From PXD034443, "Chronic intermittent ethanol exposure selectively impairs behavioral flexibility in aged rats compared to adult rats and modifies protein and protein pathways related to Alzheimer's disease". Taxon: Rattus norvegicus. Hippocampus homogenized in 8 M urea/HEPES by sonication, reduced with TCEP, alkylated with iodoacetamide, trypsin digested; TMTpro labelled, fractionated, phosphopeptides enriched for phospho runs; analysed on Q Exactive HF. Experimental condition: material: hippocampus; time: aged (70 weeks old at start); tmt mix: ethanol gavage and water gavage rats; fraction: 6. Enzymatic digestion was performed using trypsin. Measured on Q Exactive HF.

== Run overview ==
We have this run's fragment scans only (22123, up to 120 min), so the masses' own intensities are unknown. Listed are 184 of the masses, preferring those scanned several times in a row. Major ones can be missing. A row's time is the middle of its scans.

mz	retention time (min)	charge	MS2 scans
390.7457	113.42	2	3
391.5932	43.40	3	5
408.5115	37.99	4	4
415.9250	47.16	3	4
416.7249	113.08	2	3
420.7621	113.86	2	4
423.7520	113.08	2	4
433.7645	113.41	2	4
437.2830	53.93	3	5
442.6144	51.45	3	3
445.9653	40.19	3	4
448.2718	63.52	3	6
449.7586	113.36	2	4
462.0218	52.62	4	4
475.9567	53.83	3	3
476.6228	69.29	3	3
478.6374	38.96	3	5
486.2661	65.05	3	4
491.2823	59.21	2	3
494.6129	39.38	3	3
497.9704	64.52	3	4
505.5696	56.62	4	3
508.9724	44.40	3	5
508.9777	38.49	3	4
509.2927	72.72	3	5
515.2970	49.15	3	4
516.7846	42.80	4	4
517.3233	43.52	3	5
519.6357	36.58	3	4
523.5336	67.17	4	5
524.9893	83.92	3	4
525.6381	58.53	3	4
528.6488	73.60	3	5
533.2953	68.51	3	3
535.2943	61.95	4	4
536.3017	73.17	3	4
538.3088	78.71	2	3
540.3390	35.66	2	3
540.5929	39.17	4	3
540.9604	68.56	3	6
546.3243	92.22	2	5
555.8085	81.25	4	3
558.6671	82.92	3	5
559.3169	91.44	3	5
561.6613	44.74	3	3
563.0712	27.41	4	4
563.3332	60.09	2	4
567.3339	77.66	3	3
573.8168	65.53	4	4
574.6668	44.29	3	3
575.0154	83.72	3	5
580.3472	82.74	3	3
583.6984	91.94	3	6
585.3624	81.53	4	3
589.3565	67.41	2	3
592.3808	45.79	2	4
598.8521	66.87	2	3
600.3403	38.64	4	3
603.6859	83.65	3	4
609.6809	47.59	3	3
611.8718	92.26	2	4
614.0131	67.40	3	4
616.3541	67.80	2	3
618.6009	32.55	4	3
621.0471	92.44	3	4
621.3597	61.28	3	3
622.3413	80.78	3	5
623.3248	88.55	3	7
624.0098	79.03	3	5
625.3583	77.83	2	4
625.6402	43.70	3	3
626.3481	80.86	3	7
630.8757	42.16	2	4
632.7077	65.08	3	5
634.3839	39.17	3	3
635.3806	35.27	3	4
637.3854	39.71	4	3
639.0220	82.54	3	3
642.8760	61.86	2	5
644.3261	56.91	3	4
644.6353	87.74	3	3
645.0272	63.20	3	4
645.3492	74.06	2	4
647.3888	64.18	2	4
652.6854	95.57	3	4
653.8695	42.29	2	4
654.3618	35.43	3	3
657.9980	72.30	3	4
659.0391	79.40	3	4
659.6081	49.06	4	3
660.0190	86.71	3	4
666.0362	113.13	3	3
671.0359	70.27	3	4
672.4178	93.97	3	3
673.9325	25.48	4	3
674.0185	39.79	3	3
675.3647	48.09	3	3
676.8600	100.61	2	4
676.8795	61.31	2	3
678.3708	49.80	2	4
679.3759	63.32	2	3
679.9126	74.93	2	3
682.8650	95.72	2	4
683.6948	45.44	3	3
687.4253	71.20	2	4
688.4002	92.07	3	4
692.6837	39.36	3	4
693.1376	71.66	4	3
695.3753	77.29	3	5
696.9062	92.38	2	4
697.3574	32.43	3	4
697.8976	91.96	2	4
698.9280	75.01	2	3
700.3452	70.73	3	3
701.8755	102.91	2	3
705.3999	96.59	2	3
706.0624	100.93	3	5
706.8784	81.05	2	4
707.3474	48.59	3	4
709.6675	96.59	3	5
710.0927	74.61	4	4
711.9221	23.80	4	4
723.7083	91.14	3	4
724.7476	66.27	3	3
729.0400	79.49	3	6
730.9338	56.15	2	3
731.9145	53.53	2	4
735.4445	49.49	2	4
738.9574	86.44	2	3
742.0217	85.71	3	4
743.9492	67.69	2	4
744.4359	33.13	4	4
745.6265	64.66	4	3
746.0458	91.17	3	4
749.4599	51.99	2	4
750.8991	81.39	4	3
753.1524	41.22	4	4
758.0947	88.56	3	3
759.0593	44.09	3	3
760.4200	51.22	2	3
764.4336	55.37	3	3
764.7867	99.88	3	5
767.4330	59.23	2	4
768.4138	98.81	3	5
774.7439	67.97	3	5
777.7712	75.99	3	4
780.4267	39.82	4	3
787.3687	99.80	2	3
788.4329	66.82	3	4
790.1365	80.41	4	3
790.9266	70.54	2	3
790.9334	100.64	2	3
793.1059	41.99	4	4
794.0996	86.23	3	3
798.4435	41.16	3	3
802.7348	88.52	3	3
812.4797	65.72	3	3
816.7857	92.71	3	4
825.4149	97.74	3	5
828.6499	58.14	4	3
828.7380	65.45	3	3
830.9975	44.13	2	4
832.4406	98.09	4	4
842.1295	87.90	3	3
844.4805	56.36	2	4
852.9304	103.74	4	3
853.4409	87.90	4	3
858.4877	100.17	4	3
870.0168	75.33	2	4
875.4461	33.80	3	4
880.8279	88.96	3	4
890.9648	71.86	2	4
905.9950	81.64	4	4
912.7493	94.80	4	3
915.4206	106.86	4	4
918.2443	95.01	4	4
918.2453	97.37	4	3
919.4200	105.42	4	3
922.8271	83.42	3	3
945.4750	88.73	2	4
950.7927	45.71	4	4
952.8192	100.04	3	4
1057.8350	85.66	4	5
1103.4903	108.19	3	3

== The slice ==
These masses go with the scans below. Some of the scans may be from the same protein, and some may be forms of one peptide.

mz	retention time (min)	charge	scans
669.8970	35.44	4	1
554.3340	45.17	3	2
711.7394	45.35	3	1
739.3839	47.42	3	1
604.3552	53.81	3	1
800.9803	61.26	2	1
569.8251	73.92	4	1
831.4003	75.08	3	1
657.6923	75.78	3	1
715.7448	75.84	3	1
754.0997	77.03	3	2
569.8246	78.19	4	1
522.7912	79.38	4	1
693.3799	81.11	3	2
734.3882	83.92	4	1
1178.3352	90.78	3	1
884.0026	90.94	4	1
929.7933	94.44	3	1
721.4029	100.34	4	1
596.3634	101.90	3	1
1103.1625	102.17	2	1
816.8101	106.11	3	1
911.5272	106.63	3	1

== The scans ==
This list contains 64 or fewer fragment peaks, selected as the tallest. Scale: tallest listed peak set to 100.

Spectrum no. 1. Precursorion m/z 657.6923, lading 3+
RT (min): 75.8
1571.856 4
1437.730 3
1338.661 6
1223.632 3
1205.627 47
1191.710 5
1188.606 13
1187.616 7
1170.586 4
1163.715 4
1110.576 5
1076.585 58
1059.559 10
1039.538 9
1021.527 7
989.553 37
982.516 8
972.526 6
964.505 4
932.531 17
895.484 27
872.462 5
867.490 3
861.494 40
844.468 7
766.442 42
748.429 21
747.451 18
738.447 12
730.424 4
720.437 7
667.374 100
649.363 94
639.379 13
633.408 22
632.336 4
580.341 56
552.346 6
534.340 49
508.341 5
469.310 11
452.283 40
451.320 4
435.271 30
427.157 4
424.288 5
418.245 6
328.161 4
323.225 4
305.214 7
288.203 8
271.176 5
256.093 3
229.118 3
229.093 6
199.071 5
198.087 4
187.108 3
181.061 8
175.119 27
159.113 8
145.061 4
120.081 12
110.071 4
Peaks accounted for: imm. F = 120.081, int SG = 145.061, int SV-CO = 159.113, y1 = 175.119, int SV = 187.108, int NN = 229.093, int VE = 229.118, y2-NH3 = 271.176, y2 = 288.203, cleaved tag = 305.214, int NNV = 328.161, y3-NH3 = 418.245, a1 = 424.288, y3 = 435.271, b1 = 452.283, y4 = 534.340, a2 = 552.346, b2 = 580.341, y5 = 633.408, a3 = 639.379, b3-H2O = 649.363, b3 = 667.374, y6-NH3 = 730.424, a4 = 738.447, y6 = 747.451, b4-H2O = 748.429, b4 = 766.442, y7-NH3 = 844.468, y7 = 861.494, a5 = 867.490, b5 = 895.484, y8 = 932.531, b6-H2O = 964.505, y9-NH3 = 972.526, b6 = 982.516, y9 = 989.553, b7-H2O = 1021.527, b7 = 1039.538, y10-NH3 = 1059.559, y10 = 1076.585, b8 = 1110.576, y11-H2O = 1187.616, y11-NH3 = 1188.606, y11 = 1205.627, b10 = 1338.661, b11 = 1437.730
Putative peptide: [+304.2071]-FQSVESGANNVVFIR (prob. 0.99)
Source protein: THUMP domain containing 1 (AABR07005588.1, A0ABK0LET2)

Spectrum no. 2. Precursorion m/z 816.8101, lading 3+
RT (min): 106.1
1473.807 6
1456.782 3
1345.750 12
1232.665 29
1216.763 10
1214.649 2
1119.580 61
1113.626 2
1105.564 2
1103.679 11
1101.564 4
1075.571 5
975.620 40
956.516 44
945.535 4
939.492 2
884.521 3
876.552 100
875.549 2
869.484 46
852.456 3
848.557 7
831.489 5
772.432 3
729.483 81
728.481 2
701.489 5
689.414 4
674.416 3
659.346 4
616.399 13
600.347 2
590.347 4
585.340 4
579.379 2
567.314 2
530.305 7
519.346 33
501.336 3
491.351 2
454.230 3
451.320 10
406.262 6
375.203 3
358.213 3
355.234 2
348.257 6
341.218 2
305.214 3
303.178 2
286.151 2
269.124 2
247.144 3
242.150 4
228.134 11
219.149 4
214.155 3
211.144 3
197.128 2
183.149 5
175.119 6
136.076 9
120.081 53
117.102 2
Peaks accounted for: imm. F = 120.081, imm. Y = 136.076, y1 = 175.119, int IP-CO = 183.149, int IP = 211.144, int QL-CO = 214.155, int FV-CO = 219.149, int VQ = 228.134, int QL = 242.150, int FV = 247.144, y2-NH3 = 286.151, y2 = 303.178, cleaved tag = 305.214, int VQL = 341.218, int QLL = 355.234, int PLF = 358.213, int FVQ = 375.203, b1 = 406.262, int PIEN = 454.230, a2 = 491.351, b2-H2O = 501.336, b2 = 519.346, y4 = 530.305, int PIENI = 567.314, int PLFVQ = 585.340, b3 = 616.399, y5 = 659.346, a4 = 701.489, b4 = 729.483, y6 = 772.432, a5 = 848.557, y7-NH3 = 852.456, y7 = 869.484, b5 = 876.552, y8-NH3 = 939.492, y8 = 956.516, b6 = 975.620, y9-H2O = 1101.564, b7 = 1103.679, y9 = 1119.580, y10-H2O = 1214.649, b8 = 1216.763, y10 = 1232.665, y11 = 1345.750, y12-NH3 = 1456.782, y12 = 1473.807
Putative peptide: [+304.2071]-TIPLFVQLLYSPIENIQR (prob. 0.99)
Source protein: Catenin beta-1 (Ctnnb1, Q9WU82)

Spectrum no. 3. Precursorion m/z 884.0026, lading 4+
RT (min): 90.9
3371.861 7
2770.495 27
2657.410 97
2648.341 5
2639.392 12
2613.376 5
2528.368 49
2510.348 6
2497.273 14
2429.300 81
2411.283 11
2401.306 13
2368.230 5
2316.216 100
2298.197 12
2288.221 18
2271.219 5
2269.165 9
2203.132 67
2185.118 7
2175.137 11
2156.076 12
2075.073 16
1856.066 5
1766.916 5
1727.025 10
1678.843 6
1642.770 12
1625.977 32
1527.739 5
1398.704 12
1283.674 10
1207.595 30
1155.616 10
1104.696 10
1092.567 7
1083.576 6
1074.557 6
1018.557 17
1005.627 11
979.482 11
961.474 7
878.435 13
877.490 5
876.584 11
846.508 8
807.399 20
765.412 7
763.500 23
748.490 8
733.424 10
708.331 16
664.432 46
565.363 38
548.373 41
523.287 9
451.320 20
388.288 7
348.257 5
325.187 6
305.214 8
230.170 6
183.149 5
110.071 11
Peaks accounted for: imm. H = 110.071, cleaved tag = 305.214, y1 = 451.320, b2 = 523.287, y2 = 565.363, y3 = 664.432, b4 = 733.424, y4 = 763.500, b5 = 846.508, y5 = 876.584, y17^3 = 877.490, y6 = 1005.627, b7 = 1018.557, y7 = 1104.696, b8 = 1155.616, b9 = 1283.674, b10 = 1398.704, b11 = 1527.739, b12 = 1642.770, b13 = 2075.073, a14 = 2175.137, b14-H2O = 2185.118, b14 = 2203.132, a15 = 2288.221, b15-H2O = 2298.197, b15 = 2316.216, a16 = 2401.306, b16-H2O = 2411.283, b16 = 2429.300, b17-H2O = 2510.348, b17 = 2528.368, b18-H2O = 2639.392, b18 = 2657.410, b19 = 2770.495
Putative peptide: [+304.2071]-SMPLIGDHQDEDK[+304.2071]QLIVELVVNK[+304.2071] (prob. 0.99)
Source protein: Synapsin-1 (Syn1, P09951)

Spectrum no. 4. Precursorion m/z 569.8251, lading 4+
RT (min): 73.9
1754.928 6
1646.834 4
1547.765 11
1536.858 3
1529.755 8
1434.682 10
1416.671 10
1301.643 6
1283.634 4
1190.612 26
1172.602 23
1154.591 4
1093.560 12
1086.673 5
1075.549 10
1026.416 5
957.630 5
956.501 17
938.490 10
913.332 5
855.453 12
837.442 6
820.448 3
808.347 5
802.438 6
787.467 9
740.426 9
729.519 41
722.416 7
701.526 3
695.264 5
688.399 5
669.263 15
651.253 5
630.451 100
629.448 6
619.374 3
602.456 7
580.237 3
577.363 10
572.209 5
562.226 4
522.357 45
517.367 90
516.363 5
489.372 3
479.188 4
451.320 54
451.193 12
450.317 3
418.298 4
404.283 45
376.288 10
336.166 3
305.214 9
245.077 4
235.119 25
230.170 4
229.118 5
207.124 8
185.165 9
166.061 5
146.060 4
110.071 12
Peaks accounted for: imm. H = 110.071, int PH-CO = 207.124, int ID = 229.118, int PH = 235.119, int DE = 245.077, cleaved tag = 305.214, int PHT = 336.166, a1 = 376.288, b1 = 404.283, int PHTD = 451.193, y1 = 451.320, int DEPH = 479.188, a2 = 489.372, b2 = 517.367, y2 = 522.357, int HTDW[+31.9898] = 572.209, a3 = 602.456, b3 = 630.451, int PHTDW[+31.9898] = 669.263, a4 = 701.526, y3-H2O = 722.416, b4 = 729.519, y3 = 740.426, y4-H2O = 837.442, y4 = 855.453, y5-H2O = 938.490, y5 = 956.501, b6 = 957.630, y6-H2O = 1075.549, b7 = 1086.673, y6 = 1093.560, y7-H2O = 1172.602, y7 = 1190.612, y8-H2O = 1301.643, y9-H2O = 1416.671, y9 = 1434.682, y10-H2O = 1529.755, b11 = 1536.858, y10 = 1547.765, y11 = 1646.834, b12 = 1754.928
Putative peptide: [+304.2071]-VLLVIDEPHTDW[+31.9898]AK[+304.2071] (prob. 0.90)
Source protein: Synapsin-1 (Syn1, P09951)

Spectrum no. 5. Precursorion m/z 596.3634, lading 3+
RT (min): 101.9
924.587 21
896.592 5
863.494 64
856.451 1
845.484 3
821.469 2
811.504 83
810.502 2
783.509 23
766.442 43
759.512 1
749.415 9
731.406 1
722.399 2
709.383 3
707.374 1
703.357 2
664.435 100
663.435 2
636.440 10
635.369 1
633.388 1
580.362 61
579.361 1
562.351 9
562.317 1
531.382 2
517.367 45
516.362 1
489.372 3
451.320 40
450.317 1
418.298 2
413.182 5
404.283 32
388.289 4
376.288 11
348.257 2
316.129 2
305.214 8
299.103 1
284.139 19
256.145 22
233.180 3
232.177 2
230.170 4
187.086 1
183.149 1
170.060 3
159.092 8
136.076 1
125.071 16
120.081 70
Peaks accounted for: imm. F = 120.081, imm. W = 159.092, int PW-CO = 256.145, int PW = 284.139, cleaved tag = 305.214, int WE = 316.129, a1 = 376.288, b1 = 404.283, int PWE = 413.182, y1 = 451.320, a2 = 489.372, b2 = 517.367, y2-H2O = 562.351, y2 = 580.362, a3 = 636.440, b3 = 664.435, y3-NH3 = 749.415, y3 = 766.442, a4 = 783.509, b4 = 811.504, y4-H2O = 845.484, y4 = 863.494, a5 = 896.592, b5 = 924.587
Putative peptide: [+304.2071]-VIFFLPWEK[+304.2071] (prob. 0.99)
Source protein: Glycerol-3-phosphate dehydrogenase, mitochondrial (Gpd2, P35571)

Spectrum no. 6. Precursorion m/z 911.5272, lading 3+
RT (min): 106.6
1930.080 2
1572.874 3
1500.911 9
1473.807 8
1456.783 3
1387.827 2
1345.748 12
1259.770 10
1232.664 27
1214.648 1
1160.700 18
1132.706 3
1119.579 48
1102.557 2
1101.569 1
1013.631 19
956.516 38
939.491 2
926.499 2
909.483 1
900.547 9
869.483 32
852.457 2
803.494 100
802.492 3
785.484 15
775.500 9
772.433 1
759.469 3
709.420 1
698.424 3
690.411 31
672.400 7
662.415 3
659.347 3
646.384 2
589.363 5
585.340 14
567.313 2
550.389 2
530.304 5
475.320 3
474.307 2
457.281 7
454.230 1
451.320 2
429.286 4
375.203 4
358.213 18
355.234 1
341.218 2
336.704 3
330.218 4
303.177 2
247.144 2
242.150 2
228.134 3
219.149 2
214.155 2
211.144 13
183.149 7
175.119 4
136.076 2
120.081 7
Against scan 2, this peptide measures about 284.15 Da heavier. The peaks in common include scan 2's y5, y6, y7, y8, y9, y10, y11 and y12. Shifted by that mass: scan 2's b1 to 690.411 (b4 here), b2 to 803.494 (b5 here), b3 to 900.547 (b6 here), b4 to 1013.631 (b7 here), b5 to 1160.700 (b8 here).
Peaks accounted for: imm. F = 120.081, imm. Y = 136.076, y1 = 175.119, int IP-CO = 183.149, int IP = 211.144, int QL-CO = 214.155, int FV-CO = 219.149, int LN = 228.134, int QL = 242.150, int FV = 247.144, y2 = 303.177, int VQL = 341.218, int QLL = 355.234, int PLF = 358.213, int FVQ = 375.203, int PIEN = 454.230, int PLFV = 457.281, b2 = 475.320, y4 = 530.304, int PIENI = 567.313, int PLFVQ = 585.340, b3 = 589.363, y5 = 659.347, a4 = 662.415, b4-H2O = 672.400, b4 = 690.411, int PLFVQL = 698.424, y6 = 772.433, a5 = 775.500, b5-H2O = 785.484, b5 = 803.494, y7-NH3 = 852.457, y7 = 869.483, b6 = 900.547, y8-NH3 = 939.491, y8 = 956.516, b7 = 1013.631, y9-H2O = 1101.569, y9-NH3 = 1102.557, y9 = 1119.579, a8 = 1132.706, b8 = 1160.700, y10-H2O = 1214.648, y10 = 1232.664, b9 = 1259.770, y11 = 1345.748, b10 = 1387.827, y12-NH3 = 1456.783, y12 = 1473.807, b11 = 1500.911, y13 = 1572.874, y16 = 1930.080
Putative peptide: [+304.2071]-GLNTIPLFVQLLYSPIENIQR (prob. 0.99)
Source protein: Catenin beta-1 (Ctnnb1, Q9WU82)

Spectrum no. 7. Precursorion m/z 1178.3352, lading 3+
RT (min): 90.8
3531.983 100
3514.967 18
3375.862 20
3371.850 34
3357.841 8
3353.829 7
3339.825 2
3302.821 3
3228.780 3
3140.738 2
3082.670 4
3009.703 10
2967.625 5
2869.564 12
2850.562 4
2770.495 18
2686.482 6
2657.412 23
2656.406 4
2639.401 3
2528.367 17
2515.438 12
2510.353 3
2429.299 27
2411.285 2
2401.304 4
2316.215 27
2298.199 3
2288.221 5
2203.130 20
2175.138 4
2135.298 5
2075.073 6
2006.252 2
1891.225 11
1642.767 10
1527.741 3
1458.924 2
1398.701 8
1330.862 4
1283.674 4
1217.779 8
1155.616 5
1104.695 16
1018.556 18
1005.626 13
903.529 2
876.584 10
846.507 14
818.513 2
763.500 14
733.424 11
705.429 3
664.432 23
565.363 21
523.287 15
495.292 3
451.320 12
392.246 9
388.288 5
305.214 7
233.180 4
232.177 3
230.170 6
The same neutral mass as scan 3, in a different charge state and at about the same time. Recurring here: that scan's b19, y1, y2, y3, y4, y5, y6 and y7.
Peaks accounted for: cleaved tag = 305.214, b1 = 392.246, y1 = 451.320, a2 = 495.292, b2 = 523.287, y2 = 565.363, y3 = 664.432, a4 = 705.429, b4 = 733.424, y4 = 763.500, a5 = 818.513, b5 = 846.507, y5 = 876.584, b6 = 903.529, y6 = 1005.626, b7 = 1018.556, y7 = 1104.695, b8 = 1155.616, y8 = 1217.779, b9 = 1283.674, y9 = 1330.862, b10 = 1398.701, y10 = 1458.924, b11 = 1527.741, b12 = 1642.767, y11 = 1891.225, y12 = 2006.252, b13 = 2075.073, y13 = 2135.298, a14 = 2175.138, b14 = 2203.130, a15 = 2288.221, b15-H2O = 2298.199, b15 = 2316.215, a16 = 2401.304, b16-H2O = 2411.285, b16 = 2429.299, b17-H2O = 2510.353, y16 = 2515.438, b17 = 2528.367, b18-H2O = 2639.401, b18 = 2657.412, b19 = 2770.495, b20 = 2869.564, b22 = 3082.670
Putative peptide: [+304.2071]-SMPLIGDHQDEDK[+304.2071]QLIVELVVNK[+304.2071] (prob. 0.99)
Source protein: Synapsin-1 (Syn1, P09951)

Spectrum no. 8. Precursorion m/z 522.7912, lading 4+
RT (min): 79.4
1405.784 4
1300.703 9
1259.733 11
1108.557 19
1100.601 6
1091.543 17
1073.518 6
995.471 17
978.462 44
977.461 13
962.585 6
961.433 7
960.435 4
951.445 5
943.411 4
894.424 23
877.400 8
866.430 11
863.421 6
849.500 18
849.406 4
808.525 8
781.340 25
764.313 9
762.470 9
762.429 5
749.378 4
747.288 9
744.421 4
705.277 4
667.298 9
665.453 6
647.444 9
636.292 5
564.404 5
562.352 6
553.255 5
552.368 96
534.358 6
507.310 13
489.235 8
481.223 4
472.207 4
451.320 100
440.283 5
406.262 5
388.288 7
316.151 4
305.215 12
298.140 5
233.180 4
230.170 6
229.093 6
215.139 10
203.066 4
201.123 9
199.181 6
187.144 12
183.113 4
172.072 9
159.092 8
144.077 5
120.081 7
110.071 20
Peaks accounted for: imm. H = 110.071, a2 = 144.077, b2 = 172.072, int LS-H2O = 183.113, int IT-CO = 187.144, int LS = 201.123, int SD = 203.066, int IT = 215.139, b3 = 229.093, int LSD-H2O = 298.140, cleaved tag = 305.215, int LSD = 316.151, y1 = 451.320, b10-H2O^2 = 489.235, y2-H2O = 534.358, y2 = 552.368, y3-H2O = 647.444, y3 = 665.453, b7 = 667.298, y4-H2O = 762.470, b8-NH3 = 764.313, b8 = 781.340, y5-H2O = 849.500, a9 = 866.430, b9-NH3 = 877.400, b9 = 894.424, y6-H2O = 962.585, b10-H2O = 977.461, b10 = 995.471, b11 = 1108.557
Putative peptide: NGGLGHMNITLLSDLTK[+304.2071] (prob. 0.99)
Source protein: Thioredoxin-dependent peroxide reductase, mitochondrial (Prdx3, Q9Z0V6)

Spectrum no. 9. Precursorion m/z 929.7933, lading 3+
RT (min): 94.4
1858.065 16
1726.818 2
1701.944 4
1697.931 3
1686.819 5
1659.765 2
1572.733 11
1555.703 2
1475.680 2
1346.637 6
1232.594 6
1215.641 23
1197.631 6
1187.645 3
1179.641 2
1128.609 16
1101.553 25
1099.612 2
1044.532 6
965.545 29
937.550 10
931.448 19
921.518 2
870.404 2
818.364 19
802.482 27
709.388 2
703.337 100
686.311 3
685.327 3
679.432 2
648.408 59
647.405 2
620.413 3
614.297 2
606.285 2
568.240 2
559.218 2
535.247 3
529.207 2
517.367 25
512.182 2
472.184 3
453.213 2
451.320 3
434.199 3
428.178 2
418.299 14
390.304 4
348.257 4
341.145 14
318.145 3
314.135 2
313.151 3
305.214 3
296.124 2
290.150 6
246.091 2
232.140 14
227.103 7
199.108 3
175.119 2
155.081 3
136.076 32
Peaks accounted for: imm. Y = 136.076, int PG = 155.081, y1 = 175.119, int PE-CO = 199.108, int PE = 227.103, y2 = 232.140, int NM = 246.091, int SPE-H2O = 296.124, cleaved tag = 305.214, int SPE = 314.135, int PGY = 318.145, int PEN = 341.145, a1 = 390.304, b1 = 418.299, int SPEN = 428.178, y4 = 434.199, int PENM = 472.184, b2 = 517.367, int PENMG = 529.207, y5 = 535.247, int PGYYS = 568.240, y6 = 606.285, a3 = 620.413, b3 = 648.408, y7-H2O = 685.327, y7-NH3 = 686.311, y7 = 703.337, b5 = 802.482, y8 = 818.364, y9 = 931.448, a6 = 937.550, b6 = 965.545, y10 = 1044.532, y11 = 1101.553, b7 = 1128.609, a8 = 1187.645, b8-H2O = 1197.631, b8 = 1215.641, y12 = 1232.594, y13 = 1346.637, y14 = 1475.680, y15-NH3 = 1555.703, y15 = 1572.733, y16 = 1659.765, b12 = 1686.819, b13-NH3 = 1726.818
Putative peptide: [+304.2071]-IVMPGYYSPENMGLLDPATSDGR (prob. 0.99)
Source protein: Glycerol-3-phosphate dehydrogenase, mitochondrial (Gpd2, P35571)

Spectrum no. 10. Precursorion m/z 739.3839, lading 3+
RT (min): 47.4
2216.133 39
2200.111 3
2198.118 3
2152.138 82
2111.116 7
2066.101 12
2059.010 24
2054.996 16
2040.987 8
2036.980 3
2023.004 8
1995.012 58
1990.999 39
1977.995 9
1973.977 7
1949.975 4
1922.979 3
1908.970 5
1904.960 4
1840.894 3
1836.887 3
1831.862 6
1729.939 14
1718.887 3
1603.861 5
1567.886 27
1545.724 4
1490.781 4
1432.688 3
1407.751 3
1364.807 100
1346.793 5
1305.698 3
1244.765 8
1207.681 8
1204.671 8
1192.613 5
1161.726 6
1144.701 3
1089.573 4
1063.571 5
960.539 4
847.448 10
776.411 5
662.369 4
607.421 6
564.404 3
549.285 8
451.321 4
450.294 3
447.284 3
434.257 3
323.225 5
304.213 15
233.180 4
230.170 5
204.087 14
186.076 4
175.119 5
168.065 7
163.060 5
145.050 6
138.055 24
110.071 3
Peaks accounted for: y1 = 175.119, y2^2 = 304.213, b1 = 434.257, b2 = 549.285, y2 = 607.421, b3 = 662.369, b4 = 776.411, b5 = 847.448, b6 = 960.539, y6-CH4SO = 1063.571, b7 = 1089.573, y7-CH4SO = 1192.613, y8-CH4SO = 1305.698, y10-CH4SO = 1490.781, b11-CH4SO = 1545.724, y11-CH4SO = 1603.861, y12-CH4SO = 1718.887, prec = 2216.133
Putative peptide: [+304.2071]-EDINAIEM[+15.9949]EEDK[+304.2071]R (prob. 0.90)
Source protein: RNA-binding protein 25 (Rbm25, A0A8I6GMR5)

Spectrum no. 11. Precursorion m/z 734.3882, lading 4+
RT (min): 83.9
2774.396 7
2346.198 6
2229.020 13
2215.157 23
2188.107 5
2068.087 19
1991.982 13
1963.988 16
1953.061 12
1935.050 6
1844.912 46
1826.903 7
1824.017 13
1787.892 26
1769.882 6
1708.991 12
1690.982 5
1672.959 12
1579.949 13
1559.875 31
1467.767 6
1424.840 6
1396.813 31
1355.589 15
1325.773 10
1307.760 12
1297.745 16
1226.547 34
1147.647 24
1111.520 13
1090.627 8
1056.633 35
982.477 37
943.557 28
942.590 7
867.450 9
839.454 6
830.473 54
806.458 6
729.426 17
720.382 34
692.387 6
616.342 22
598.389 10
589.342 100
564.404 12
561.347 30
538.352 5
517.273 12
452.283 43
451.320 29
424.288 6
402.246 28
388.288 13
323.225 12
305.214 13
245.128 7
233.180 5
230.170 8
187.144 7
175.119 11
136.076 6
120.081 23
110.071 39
Peaks accounted for: imm. H = 110.071, imm. F = 120.081, y1 = 175.119, cleaved tag = 305.214, y3 = 402.246, a1 = 424.288, b1 = 452.283, y4 = 517.273, a2 = 561.347, b2 = 589.342, y5 = 616.342, a3 = 692.387, b3 = 720.382, y6 = 729.426, y7 = 830.473, a4 = 839.454, b4 = 867.450, y8 = 943.557, b5 = 982.477, y9 = 1090.627, b6 = 1111.520, y10 = 1147.647, b7 = 1226.547, b8 = 1355.589, prec^2 = 1467.767, y11 = 1579.949, y12-H2O = 1690.982, y12 = 1708.991, b9-H2O = 1769.882, b9 = 1787.892, y13 = 1824.017, b10-H2O = 1826.903, b10 = 1844.912, y14-H2O = 1935.050, y14 = 1953.061, a11 = 1963.988, b11 = 1991.982, y15 = 2068.087, b13-H2O = 2188.107, y16 = 2215.157, y17 = 2346.198
Putative peptide: [+304.2071]-FHMFDEDEK[+304.2071]GFITIVDVQR (prob. 0.99)
Source protein: Glycerol-3-phosphate dehydrogenase, mitochondrial (Gpd2, P35571)

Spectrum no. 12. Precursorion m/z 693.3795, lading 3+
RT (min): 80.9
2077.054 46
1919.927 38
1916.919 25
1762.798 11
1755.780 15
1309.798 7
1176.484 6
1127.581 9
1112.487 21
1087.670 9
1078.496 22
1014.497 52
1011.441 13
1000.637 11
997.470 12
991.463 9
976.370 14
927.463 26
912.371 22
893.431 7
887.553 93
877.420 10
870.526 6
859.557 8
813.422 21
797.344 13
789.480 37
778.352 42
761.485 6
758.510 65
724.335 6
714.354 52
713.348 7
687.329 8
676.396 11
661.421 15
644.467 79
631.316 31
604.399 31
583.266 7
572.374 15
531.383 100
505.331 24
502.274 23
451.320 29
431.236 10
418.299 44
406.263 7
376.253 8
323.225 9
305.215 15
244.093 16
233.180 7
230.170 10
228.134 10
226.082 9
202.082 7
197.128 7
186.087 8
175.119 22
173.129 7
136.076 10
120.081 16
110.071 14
Peaks accounted for: y1 = 175.119, int AN = 186.087, int SN = 202.082, int NE-H2O = 226.082, int IN = 228.134, int NE = 244.093, cleaved tag = 305.215, b1 = 418.299, y4 = 431.236, y5 = 502.274, b2 = 531.383, y6 = 631.316, b3 = 644.467, y7-CH4SO = 714.354, b4 = 758.510, y7 = 778.352, y8-CH4SO = 813.422, a5 = 859.557, b5-NH3 = 870.526, y8 = 877.420, b5 = 887.553, y9-CH4SO = 927.463, y9 = 991.463, b6 = 1000.637, y10-CH4SO = 1014.497, y10 = 1078.496, b7 = 1087.670, y11-CH4SO = 1127.581
Putative peptide: [+304.2071]-LIINELSNVM[+15.9949]EANAAR (prob. 0.99)
Source protein: Importin 9 (Ipo9, D4A857)

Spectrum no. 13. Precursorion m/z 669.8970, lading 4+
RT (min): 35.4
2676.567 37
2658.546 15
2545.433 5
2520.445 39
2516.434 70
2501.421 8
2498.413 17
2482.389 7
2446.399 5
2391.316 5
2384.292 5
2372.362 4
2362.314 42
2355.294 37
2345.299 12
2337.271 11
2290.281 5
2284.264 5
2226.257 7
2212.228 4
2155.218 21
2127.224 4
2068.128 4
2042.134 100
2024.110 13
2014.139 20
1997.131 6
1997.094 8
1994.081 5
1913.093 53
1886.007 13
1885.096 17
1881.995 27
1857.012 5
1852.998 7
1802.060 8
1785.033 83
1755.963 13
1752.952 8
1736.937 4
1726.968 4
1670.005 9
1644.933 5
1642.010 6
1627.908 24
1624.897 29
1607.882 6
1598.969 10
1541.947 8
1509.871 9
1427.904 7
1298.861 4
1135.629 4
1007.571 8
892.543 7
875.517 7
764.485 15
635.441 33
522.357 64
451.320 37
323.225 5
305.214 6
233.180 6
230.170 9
Peaks accounted for: cleaved tag = 305.214, y1 = 451.320, y2 = 522.357, y3 = 635.441, y4 = 764.485, y5-NH3 = 875.517, y5 = 892.543, y6 = 1007.571, y8 = 1135.629, b3 = 1298.861, b4 = 1427.904, b5 = 1541.947, b6 = 1598.969, a7 = 1642.010, b7 = 1670.005, b8 = 1785.033, a9 = 1885.096, b9 = 1913.093, a10 = 2014.139, b10-H2O = 2024.110, b10 = 2042.134, a11 = 2127.224, b11 = 2155.218, b12 = 2226.257, prec = 2676.567
Putative peptide: [+304.2071]-K[+304.2071]K[+304.2071]EENGADQELAK[+304.2071] (prob. 0.99)
Source protein: NFX1-type zinc finger-containing protein 1 (Znfx1, Q7TP99)

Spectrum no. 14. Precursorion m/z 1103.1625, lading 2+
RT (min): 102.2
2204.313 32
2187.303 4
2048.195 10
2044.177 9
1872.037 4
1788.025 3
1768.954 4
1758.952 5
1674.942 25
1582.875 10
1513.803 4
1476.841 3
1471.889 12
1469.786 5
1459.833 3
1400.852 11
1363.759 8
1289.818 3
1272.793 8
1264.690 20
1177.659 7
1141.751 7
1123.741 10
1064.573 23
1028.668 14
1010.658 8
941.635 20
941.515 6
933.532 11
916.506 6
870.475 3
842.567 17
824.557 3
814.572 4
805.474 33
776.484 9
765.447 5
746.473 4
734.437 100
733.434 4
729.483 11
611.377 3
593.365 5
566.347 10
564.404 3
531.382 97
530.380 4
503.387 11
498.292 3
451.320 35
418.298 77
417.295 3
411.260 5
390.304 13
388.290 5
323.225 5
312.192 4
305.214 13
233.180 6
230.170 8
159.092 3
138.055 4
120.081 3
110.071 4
Peaks accounted for: cleaved tag = 305.214, int IPT = 312.192, a1 = 390.304, int PTLV = 411.260, b1 = 418.298, y1 = 451.320, int PTLVS = 498.292, a2 = 503.387, b2 = 531.382, y2 = 566.347, int PTLVSI = 611.377, b4 = 729.483, y4 = 734.437, y5 = 805.474, a5 = 814.572, b5-H2O = 824.557, b5 = 842.567, y6-NH3 = 916.506, y6 = 933.532, b6 = 941.635, b7-H2O = 1010.658, b7 = 1028.668, y7 = 1064.573, b8-H2O = 1123.741, b8 = 1141.751, y8 = 1177.659, y9 = 1264.690, b9 = 1272.793, y10 = 1363.759, b10 = 1400.852, b11 = 1471.889, y11 = 1476.841, y13 = 1674.942, y14 = 1788.025
Putative peptide: [+304.2071]-LIPTLVSIMQAPADK[+304.2071] (prob. 0.99)
Source protein: Importin 9 (Ipo9, D4A857)

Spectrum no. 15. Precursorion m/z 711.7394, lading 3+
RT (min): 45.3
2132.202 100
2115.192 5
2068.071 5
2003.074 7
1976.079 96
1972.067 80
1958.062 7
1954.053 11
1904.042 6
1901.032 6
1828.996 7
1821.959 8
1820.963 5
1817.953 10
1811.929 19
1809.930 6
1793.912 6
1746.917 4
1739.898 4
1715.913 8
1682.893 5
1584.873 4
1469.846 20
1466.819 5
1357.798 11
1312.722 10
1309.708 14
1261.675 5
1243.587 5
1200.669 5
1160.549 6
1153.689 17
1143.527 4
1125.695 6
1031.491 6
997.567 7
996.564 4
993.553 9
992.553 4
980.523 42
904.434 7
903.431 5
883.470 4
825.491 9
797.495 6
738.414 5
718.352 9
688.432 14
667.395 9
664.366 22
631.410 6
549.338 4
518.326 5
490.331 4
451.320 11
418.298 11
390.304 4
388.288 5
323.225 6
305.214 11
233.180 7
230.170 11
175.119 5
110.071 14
Peaks accounted for: cleaved tag = 305.214, a1 = 390.304, b1 = 418.298, y1 = 451.320, b2 = 549.338, b3 = 664.366, y3 = 667.395, y5 = 883.470, y6 = 980.523, a5 = 1125.695, b5 = 1153.689, b8 = 1466.819, y8 = 1469.846, y9 = 1584.873, b10 = 1682.893, y10 = 1715.913
Putative peptide: [+304.2071]-LMDGK[+304.2071]PSESEK[+304.2071] (prob. 0.99)
Source protein: Histone-lysine N-methyltransferase SMYD3 (Smyd3, Q4V8B9)
Apparently also in the isolation window: [+304.2071]-NVLGHM[+15.9949]QQGGAPSPFDR [z=3] - y1 = 175.119, b2 = 518.326, b3 = 631.410, b4 = 688.432, y6 = 718.352, b5 = 825.491, y9 = 903.431, y10 = 1031.491

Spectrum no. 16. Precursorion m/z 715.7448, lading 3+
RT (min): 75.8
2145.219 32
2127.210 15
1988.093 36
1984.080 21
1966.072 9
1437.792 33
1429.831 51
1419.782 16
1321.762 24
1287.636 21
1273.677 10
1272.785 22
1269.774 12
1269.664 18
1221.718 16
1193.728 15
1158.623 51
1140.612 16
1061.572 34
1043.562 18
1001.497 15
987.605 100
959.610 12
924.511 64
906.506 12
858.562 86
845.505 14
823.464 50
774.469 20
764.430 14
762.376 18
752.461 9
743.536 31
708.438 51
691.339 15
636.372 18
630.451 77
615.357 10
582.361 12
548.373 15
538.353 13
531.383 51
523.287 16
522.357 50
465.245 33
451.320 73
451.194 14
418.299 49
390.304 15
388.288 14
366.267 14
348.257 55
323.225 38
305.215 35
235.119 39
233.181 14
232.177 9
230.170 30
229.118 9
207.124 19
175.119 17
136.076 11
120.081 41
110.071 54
Peaks accounted for: imm. H = 110.071, int PH-CO = 207.124, int ID = 229.118, int PH = 235.119, cleaved tag = 305.215, a1 = 390.304, b1 = 418.299, int PHTD = 451.194, y1 = 451.320, y2 = 522.357, b2 = 531.383, b3 = 630.451, y3 = 708.438, b4 = 743.536, y4 = 823.464, b5 = 858.562, y5-H2O = 906.506, y5 = 924.511, a6 = 959.610, b6 = 987.605, y6-H2O = 1043.562, y6 = 1061.572, y7-H2O = 1140.612, y7 = 1158.623, a8 = 1193.728, b8 = 1221.718, y8-H2O = 1269.664, b10-H2O = 1419.782, b10 = 1437.792, prec = 2145.219
Putative peptide: [+304.2071]-LLVIDEPHTDWAK[+304.2071] (prob. 0.99)
Source protein: Synapsin-1 (Syn1, P09951)

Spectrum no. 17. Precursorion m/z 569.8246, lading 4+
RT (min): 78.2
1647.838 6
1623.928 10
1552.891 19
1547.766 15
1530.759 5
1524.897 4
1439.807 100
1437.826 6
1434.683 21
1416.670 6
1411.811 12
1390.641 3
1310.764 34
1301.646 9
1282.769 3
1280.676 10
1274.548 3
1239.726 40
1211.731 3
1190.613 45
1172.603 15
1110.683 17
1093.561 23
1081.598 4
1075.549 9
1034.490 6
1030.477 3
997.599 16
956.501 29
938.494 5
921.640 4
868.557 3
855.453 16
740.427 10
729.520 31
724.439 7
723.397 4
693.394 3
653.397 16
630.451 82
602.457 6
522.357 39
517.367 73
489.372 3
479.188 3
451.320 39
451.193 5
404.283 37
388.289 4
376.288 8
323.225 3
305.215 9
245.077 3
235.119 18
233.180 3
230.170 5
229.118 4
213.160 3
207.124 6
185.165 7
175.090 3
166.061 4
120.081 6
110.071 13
Same precursor as scan 4, but 4 min later. Recurring here: scan 4's y2, y3, y4, y5, y6, y7, y9 and y10.
Peaks accounted for: imm. H = 110.071, int LV-CO = 185.165, int PH-CO = 207.124, int LV = 213.160, int ID = 229.118, int PH = 235.119, int DE = 245.077, cleaved tag = 305.215, a1 = 376.288, b1 = 404.283, int PHTD = 451.193, y1 = 451.320, int DEPH = 479.188, a2 = 489.372, b2 = 517.367, y2 = 522.357, a3 = 602.457, b3 = 630.451, y3-NH3 = 723.397, b4 = 729.520, y3 = 740.427, y4 = 855.453, y5-H2O = 938.494, y5 = 956.501, y6-H2O = 1075.549, y6 = 1093.561, y7-H2O = 1172.603, y7 = 1190.613, y8-H2O = 1301.646, y9-H2O = 1416.670, y9 = 1434.683, y10 = 1547.766
Putative peptide: [+304.2071]-VLLVIDEPHTDW[+31.9898]AK[+304.2071] (prob. 0.90)
Source protein: Synapsin-1 (Syn1, P09951)

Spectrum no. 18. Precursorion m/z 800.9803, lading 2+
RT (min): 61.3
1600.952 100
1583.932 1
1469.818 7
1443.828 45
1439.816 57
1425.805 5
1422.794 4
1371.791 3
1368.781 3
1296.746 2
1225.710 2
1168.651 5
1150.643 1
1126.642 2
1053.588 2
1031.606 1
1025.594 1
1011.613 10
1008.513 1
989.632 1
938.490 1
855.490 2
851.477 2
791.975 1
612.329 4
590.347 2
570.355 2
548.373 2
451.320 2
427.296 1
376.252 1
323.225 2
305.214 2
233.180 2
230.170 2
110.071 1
Peaks accounted for: cleaved tag = 305.214, y1 = 451.320, y7-H2O^2 = 590.347, prec-H2O^2 = 791.975, b5 = 938.490, b7 = 1150.643, prec = 1600.952
Putative peptide: [+304.2071]-VNYEQIVK[+304.2071] (prob. 0.60); or [+304.2071]-DGLAPPPTPK[+304.2071] (prob. 0.10)
The evidence is split between these peptides.
Source protein: Max-like protein X (Mlx, A2VCV8), if the peptide is right

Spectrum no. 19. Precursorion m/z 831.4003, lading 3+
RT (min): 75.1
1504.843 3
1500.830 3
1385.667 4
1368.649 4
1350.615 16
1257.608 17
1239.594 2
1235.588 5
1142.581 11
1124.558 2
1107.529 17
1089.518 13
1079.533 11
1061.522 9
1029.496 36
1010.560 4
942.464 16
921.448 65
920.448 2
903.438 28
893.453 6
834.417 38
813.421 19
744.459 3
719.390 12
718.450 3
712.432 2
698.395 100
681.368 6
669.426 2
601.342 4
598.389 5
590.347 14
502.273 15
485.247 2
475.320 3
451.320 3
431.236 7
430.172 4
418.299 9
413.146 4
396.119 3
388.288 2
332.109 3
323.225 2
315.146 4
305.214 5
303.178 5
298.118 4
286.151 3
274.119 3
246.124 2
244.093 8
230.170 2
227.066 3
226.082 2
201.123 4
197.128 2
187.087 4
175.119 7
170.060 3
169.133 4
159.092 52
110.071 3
Peaks accounted for: imm. W = 159.092, int PV-CO = 169.133, y1 = 175.119, int PV = 197.128, int LS = 201.123, int QD = 244.093, int SW-CO = 246.124, int SW = 274.119, y2-NH3 = 286.151, y2 = 303.178, cleaved tag = 305.214, int WQ = 315.146, int EDS = 332.109, b1 = 418.299, int WQD = 430.172, y3 = 431.236, b2 = 475.320, y4-NH3 = 485.247, y4 = 502.273, b3 = 590.347, y5 = 601.342, y6-NH3 = 681.368, y6 = 698.395, b4 = 719.390, y7 = 813.421, b5 = 834.417, a6 = 893.453, b6-H2O = 903.438, b6 = 921.448, y8 = 942.464, y9 = 1029.496, a7 = 1079.533, b7-H2O = 1089.518, b7 = 1107.529, y10 = 1142.581, b8 = 1235.588, y11-H2O = 1239.594, y11 = 1257.608, b9 = 1350.615, y12-NH3 = 1368.649, y12 = 1385.667
Putative peptide: [+304.2071]-LGDEDSWQDLSEDPVAQQR (prob. 0.99)
Source protein: Metallo-beta-lactamase domain-containing protein 1 (Mblac1, Q6AYD1)

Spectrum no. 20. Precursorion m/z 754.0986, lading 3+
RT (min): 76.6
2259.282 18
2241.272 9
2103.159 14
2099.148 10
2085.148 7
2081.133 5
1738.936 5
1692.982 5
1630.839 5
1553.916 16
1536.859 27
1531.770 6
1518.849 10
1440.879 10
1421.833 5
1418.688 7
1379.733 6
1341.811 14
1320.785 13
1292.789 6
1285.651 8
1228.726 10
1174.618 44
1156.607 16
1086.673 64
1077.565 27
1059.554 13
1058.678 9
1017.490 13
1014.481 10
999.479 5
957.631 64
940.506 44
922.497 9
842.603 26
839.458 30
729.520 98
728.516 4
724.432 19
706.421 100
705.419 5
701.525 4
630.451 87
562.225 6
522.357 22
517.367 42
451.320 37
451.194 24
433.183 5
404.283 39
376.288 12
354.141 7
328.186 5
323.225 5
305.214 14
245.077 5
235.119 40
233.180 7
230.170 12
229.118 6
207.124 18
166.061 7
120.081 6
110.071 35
Against scan 17, this peptide measures about 16.00 Da lighter. Shared peaks include that scan's b1, b2, b3, b4, y1 and y2. Shifted by that mass: that scan's y3 to 724.432, y4 to 839.458, y5 to 940.506, y6 to 1077.565, y7 to 1174.618.
Peaks accounted for: imm. H = 110.071, int PH-CO = 207.124, int ID = 229.118, int PH = 235.119, int DE = 245.077, cleaved tag = 305.214, int VID = 328.186, int HTD = 354.141, a1 = 376.288, b1 = 404.283, int PHTD = 451.194, y1 = 451.320, b2 = 517.367, y2 = 522.357, b3 = 630.451, a4 = 701.525, y3-H2O = 706.421, y3 = 724.432, b4 = 729.520, y4 = 839.458, b5 = 842.603, y5-H2O = 922.497, y5 = 940.506, b6 = 957.631, a7 = 1058.678, y6-H2O = 1059.554, y6 = 1077.565, b7 = 1086.673, y7-H2O = 1156.607, y7 = 1174.618, y8-H2O = 1285.651, a9 = 1292.789, b9 = 1320.785, y9 = 1418.688, b10 = 1421.833, b11-H2O = 1518.849, y10 = 1531.770, b11 = 1536.859, y11 = 1630.839, b12 = 1738.936
Putative peptide: [+304.2071]-VLLVIDEPHTDW[+15.9949]AK[+304.2071] (prob. 0.90)
Source protein: Synapsin-1 (Syn1, P09951)

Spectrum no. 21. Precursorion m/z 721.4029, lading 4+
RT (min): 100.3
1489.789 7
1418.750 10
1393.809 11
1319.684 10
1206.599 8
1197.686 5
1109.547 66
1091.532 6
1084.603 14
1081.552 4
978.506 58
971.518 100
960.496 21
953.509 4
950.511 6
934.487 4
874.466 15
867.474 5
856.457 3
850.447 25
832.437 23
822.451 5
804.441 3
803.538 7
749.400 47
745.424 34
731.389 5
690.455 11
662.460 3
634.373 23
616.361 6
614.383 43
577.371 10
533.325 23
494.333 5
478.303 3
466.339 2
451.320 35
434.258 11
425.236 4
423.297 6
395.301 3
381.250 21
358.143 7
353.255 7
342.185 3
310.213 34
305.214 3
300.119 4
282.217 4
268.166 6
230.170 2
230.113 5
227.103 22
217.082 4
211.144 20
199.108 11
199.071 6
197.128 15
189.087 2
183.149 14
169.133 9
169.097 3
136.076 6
Peaks accounted for: imm. Y = 136.076, int AP = 169.097, int PV-CO = 169.133, int PL-CO = 183.149, int TD-CO = 189.087, int PV = 197.128, int TD-H2O = 199.071, int PE-CO = 199.108, int PL = 211.144, int TD = 217.082, int PE = 227.103, int TQ = 230.113, int VAP = 268.166, cleaved tag = 305.214, int PLV = 310.213, int MPL = 342.185, int PEM = 358.143, int PLVA = 381.250, int PVIL = 423.297, b1 = 434.258, y1 = 451.320, int PLVAP = 478.303, b2 = 533.325, int PLVAPV = 577.371, y2 = 614.383, b3-H2O = 616.361, b3 = 634.373, b4-H2O = 731.389, y3 = 745.424, b4 = 749.400, a5 = 822.451, b5-H2O = 832.437, b5 = 850.447, y4-H2O = 856.457, y4 = 874.466, a6 = 950.511, y5-H2O = 953.509, b6-H2O = 960.496, y5 = 971.518, b6 = 978.506, a7 = 1081.552, y6 = 1084.603, b7-H2O = 1091.532, b7 = 1109.547, y7 = 1197.686, b8 = 1206.599, b9 = 1319.684, y9 = 1393.809, b10 = 1418.750, b11 = 1489.789
Putative peptide: [+304.2071]-EVTDTQMPLVAPVILPEMYK[+304.2071] (prob. 0.99)
Source protein: Importin 9 (Ipo9, D4A857)

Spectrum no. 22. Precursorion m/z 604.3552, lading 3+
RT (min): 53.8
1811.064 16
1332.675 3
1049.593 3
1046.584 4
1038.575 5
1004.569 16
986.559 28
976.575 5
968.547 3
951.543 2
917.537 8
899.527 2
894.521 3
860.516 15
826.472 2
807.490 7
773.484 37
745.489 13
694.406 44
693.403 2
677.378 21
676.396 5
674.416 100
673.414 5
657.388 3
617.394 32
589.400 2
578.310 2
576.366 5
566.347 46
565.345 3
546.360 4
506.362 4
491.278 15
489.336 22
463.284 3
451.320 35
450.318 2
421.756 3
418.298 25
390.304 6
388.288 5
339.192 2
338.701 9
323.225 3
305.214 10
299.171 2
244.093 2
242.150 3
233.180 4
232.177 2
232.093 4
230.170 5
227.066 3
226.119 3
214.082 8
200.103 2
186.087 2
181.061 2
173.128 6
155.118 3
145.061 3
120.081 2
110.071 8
Peaks accounted for: int SG = 145.061, int QG = 186.087, int AQ = 200.103, int SGS-H2O = 214.082, int SGS = 232.093, int IQ = 242.150, int QD = 244.093, cleaved tag = 305.214, y3-H2O^2 = 338.701, y3-NH3^2 = 339.192, a1 = 390.304, b1 = 418.298, y1 = 451.320, b2 = 489.336, y2 = 566.347, a3 = 589.400, b3 = 617.394, b4-NH3 = 657.388, b4 = 674.416, y3-H2O = 676.396, y3-NH3 = 677.378, y3 = 694.406, a5 = 745.489, b5 = 773.484, y4 = 807.490, b6 = 860.516, y5 = 894.521, b7-H2O = 899.527, b7 = 917.537, y6 = 951.543, a8 = 976.575, b8-H2O = 986.559, b8 = 1004.569, y7 = 1038.575
Putative peptide: [+304.2071]-IAQGVSGSIQDK[+304.2071] (prob. 0.99)
Source protein: Inosine-5'-monophosphate dehydrogenase 1 (Impdh1, D3ZLZ7)

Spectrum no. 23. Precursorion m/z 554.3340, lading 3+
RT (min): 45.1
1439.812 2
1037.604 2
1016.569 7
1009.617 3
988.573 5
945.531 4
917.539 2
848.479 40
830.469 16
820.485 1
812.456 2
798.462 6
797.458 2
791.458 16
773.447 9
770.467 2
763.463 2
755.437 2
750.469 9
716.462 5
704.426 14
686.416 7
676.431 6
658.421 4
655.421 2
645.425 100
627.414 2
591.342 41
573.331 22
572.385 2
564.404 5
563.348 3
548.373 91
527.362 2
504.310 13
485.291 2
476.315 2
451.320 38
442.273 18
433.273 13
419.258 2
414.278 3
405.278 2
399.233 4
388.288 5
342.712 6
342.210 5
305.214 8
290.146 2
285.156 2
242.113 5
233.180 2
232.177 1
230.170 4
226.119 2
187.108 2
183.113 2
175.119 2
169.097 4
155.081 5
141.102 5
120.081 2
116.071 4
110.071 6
Peaks accounted for: int PA-CO = 141.102, int GP = 155.081, int PA = 169.097, int GPA = 226.119, int SGP = 242.113, cleaved tag = 305.214, a1 = 405.278, b1 = 433.273, y1 = 451.320, a2 = 476.315, b2 = 504.310, y2 = 548.373, a3 = 563.348, b3-H2O = 573.331, b3 = 591.342, y3-H2O = 627.414, y3 = 645.425, a4 = 676.431, b4-H2O = 686.416, b4 = 704.426, y4 = 716.462, a5 = 763.463, b5-H2O = 773.447, b5 = 791.458, a6 = 820.485, b6-H2O = 830.469, b6 = 848.479, a7 = 917.539, b7 = 945.531, a8 = 988.573, b8 = 1016.569
Putative peptide: [+304.2071]-QASISGPAPPK[+304.2071] (prob. 0.99)
Source protein: Synapsin-1 (Syn1, P09951)

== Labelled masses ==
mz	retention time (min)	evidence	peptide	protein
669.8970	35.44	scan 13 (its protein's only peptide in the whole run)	[+304.2071]-K[+304.2071]K[+304.2071]EENGADQELAK[+304.2071]	Znfx1 (rests on one peptide)
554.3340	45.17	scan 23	[+304.2071]-QASISGPAPPK[+304.2071]	Syn1
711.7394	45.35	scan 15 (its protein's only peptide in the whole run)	[+304.2071]-LMDGK[+304.2071]PSESEK[+304.2071]	Smyd3 (rests on one peptide)
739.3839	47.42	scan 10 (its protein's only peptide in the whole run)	[+304.2071]-EDINAIEM[+15.9949]EEDK[+304.2071]R	Rbm25 (rests on one peptide)
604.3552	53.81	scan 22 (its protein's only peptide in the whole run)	[+304.2071]-IAQGVSGSIQDK[+304.2071]	Impdh1 (rests on one peptide)
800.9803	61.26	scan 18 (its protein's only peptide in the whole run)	[+304.2071]-VNYEQIVK[+304.2071] (uncertain)	Mlx, if the peptide is right (rests on one peptide)
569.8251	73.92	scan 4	[+304.2071]-VLLVIDEPHTDW[+31.9898]AK[+304.2071]	Syn1
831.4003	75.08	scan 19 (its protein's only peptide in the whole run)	[+304.2071]-LGDEDSWQDLSEDPVAQQR	Mblac1 (rests on one peptide)
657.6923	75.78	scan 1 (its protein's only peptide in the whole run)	[+304.2071]-FQSVESGANNVVFIR	THUMP domain containing 1 (A0ABK0LET2) (rests on one peptide)
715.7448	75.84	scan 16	[+304.2071]-LLVIDEPHTDWAK[+304.2071]	Syn1
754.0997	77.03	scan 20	[+304.2071]-VLLVIDEPHTDW[+15.9949]AK[+304.2071]	Syn1
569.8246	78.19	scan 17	[+304.2071]-VLLVIDEPHTDW[+31.9898]AK[+304.2071]	Syn1
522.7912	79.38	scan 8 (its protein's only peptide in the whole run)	NGGLGHMNITLLSDLTK[+304.2071]	Prdx3 (rests on one peptide)
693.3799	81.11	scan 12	[+304.2071]-LIINELSNVM[+15.9949]EANAAR	Ipo9
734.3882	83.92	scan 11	[+304.2071]-FHMFDEDEK[+304.2071]GFITIVDVQR	Gpd2
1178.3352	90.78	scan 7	[+304.2071]-SMPLIGDHQDEDK[+304.2071]QLIVELVVNK[+304.2071]	Syn1
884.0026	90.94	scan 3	[+304.2071]-SMPLIGDHQDEDK[+304.2071]QLIVELVVNK[+304.2071]	Syn1
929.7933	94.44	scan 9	[+304.2071]-IVMPGYYSPENMGLLDPATSDGR	Gpd2
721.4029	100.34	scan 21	[+304.2071]-EVTDTQMPLVAPVILPEMYK[+304.2071]	Ipo9
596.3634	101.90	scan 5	[+304.2071]-VIFFLPWEK[+304.2071]	Gpd2
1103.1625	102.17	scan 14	[+304.2071]-LIPTLVSIMQAPADK[+304.2071]	Ipo9
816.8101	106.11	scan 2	[+304.2071]-TIPLFVQLLYSPIENIQR	Ctnnb1
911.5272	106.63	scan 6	[+304.2071]-GLNTIPLFVQLLYSPIENIQR	Ctnnb1

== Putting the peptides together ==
- Scans 2 and 6: 2 peptides of Catenin beta-1 (Ctnnb1, Q9WU82). These scans cover residues 592-612 of its 781 residues.
- Scans 3, 4, 7, 16, 17, 20 and 23: 4 peptides of Synapsin-1 (Syn1, P09951). These scans cover residues 115-128, 391-413 and 564-574 of its 704 residues.
- Scans 5, 9 and 11: 3 peptides of Glycerol-3-phosphate dehydrogenase, mitochondrial (Gpd2, P35571). These scans cover residues 317-348 and 632-650 of its 727 residues.
- Scans 12, 14 and 21: 3 peptides of Importin 9 (Ipo9, D4A857). These scans cover residues 176-195, 647-661 and 920-935 of its 1041 residues.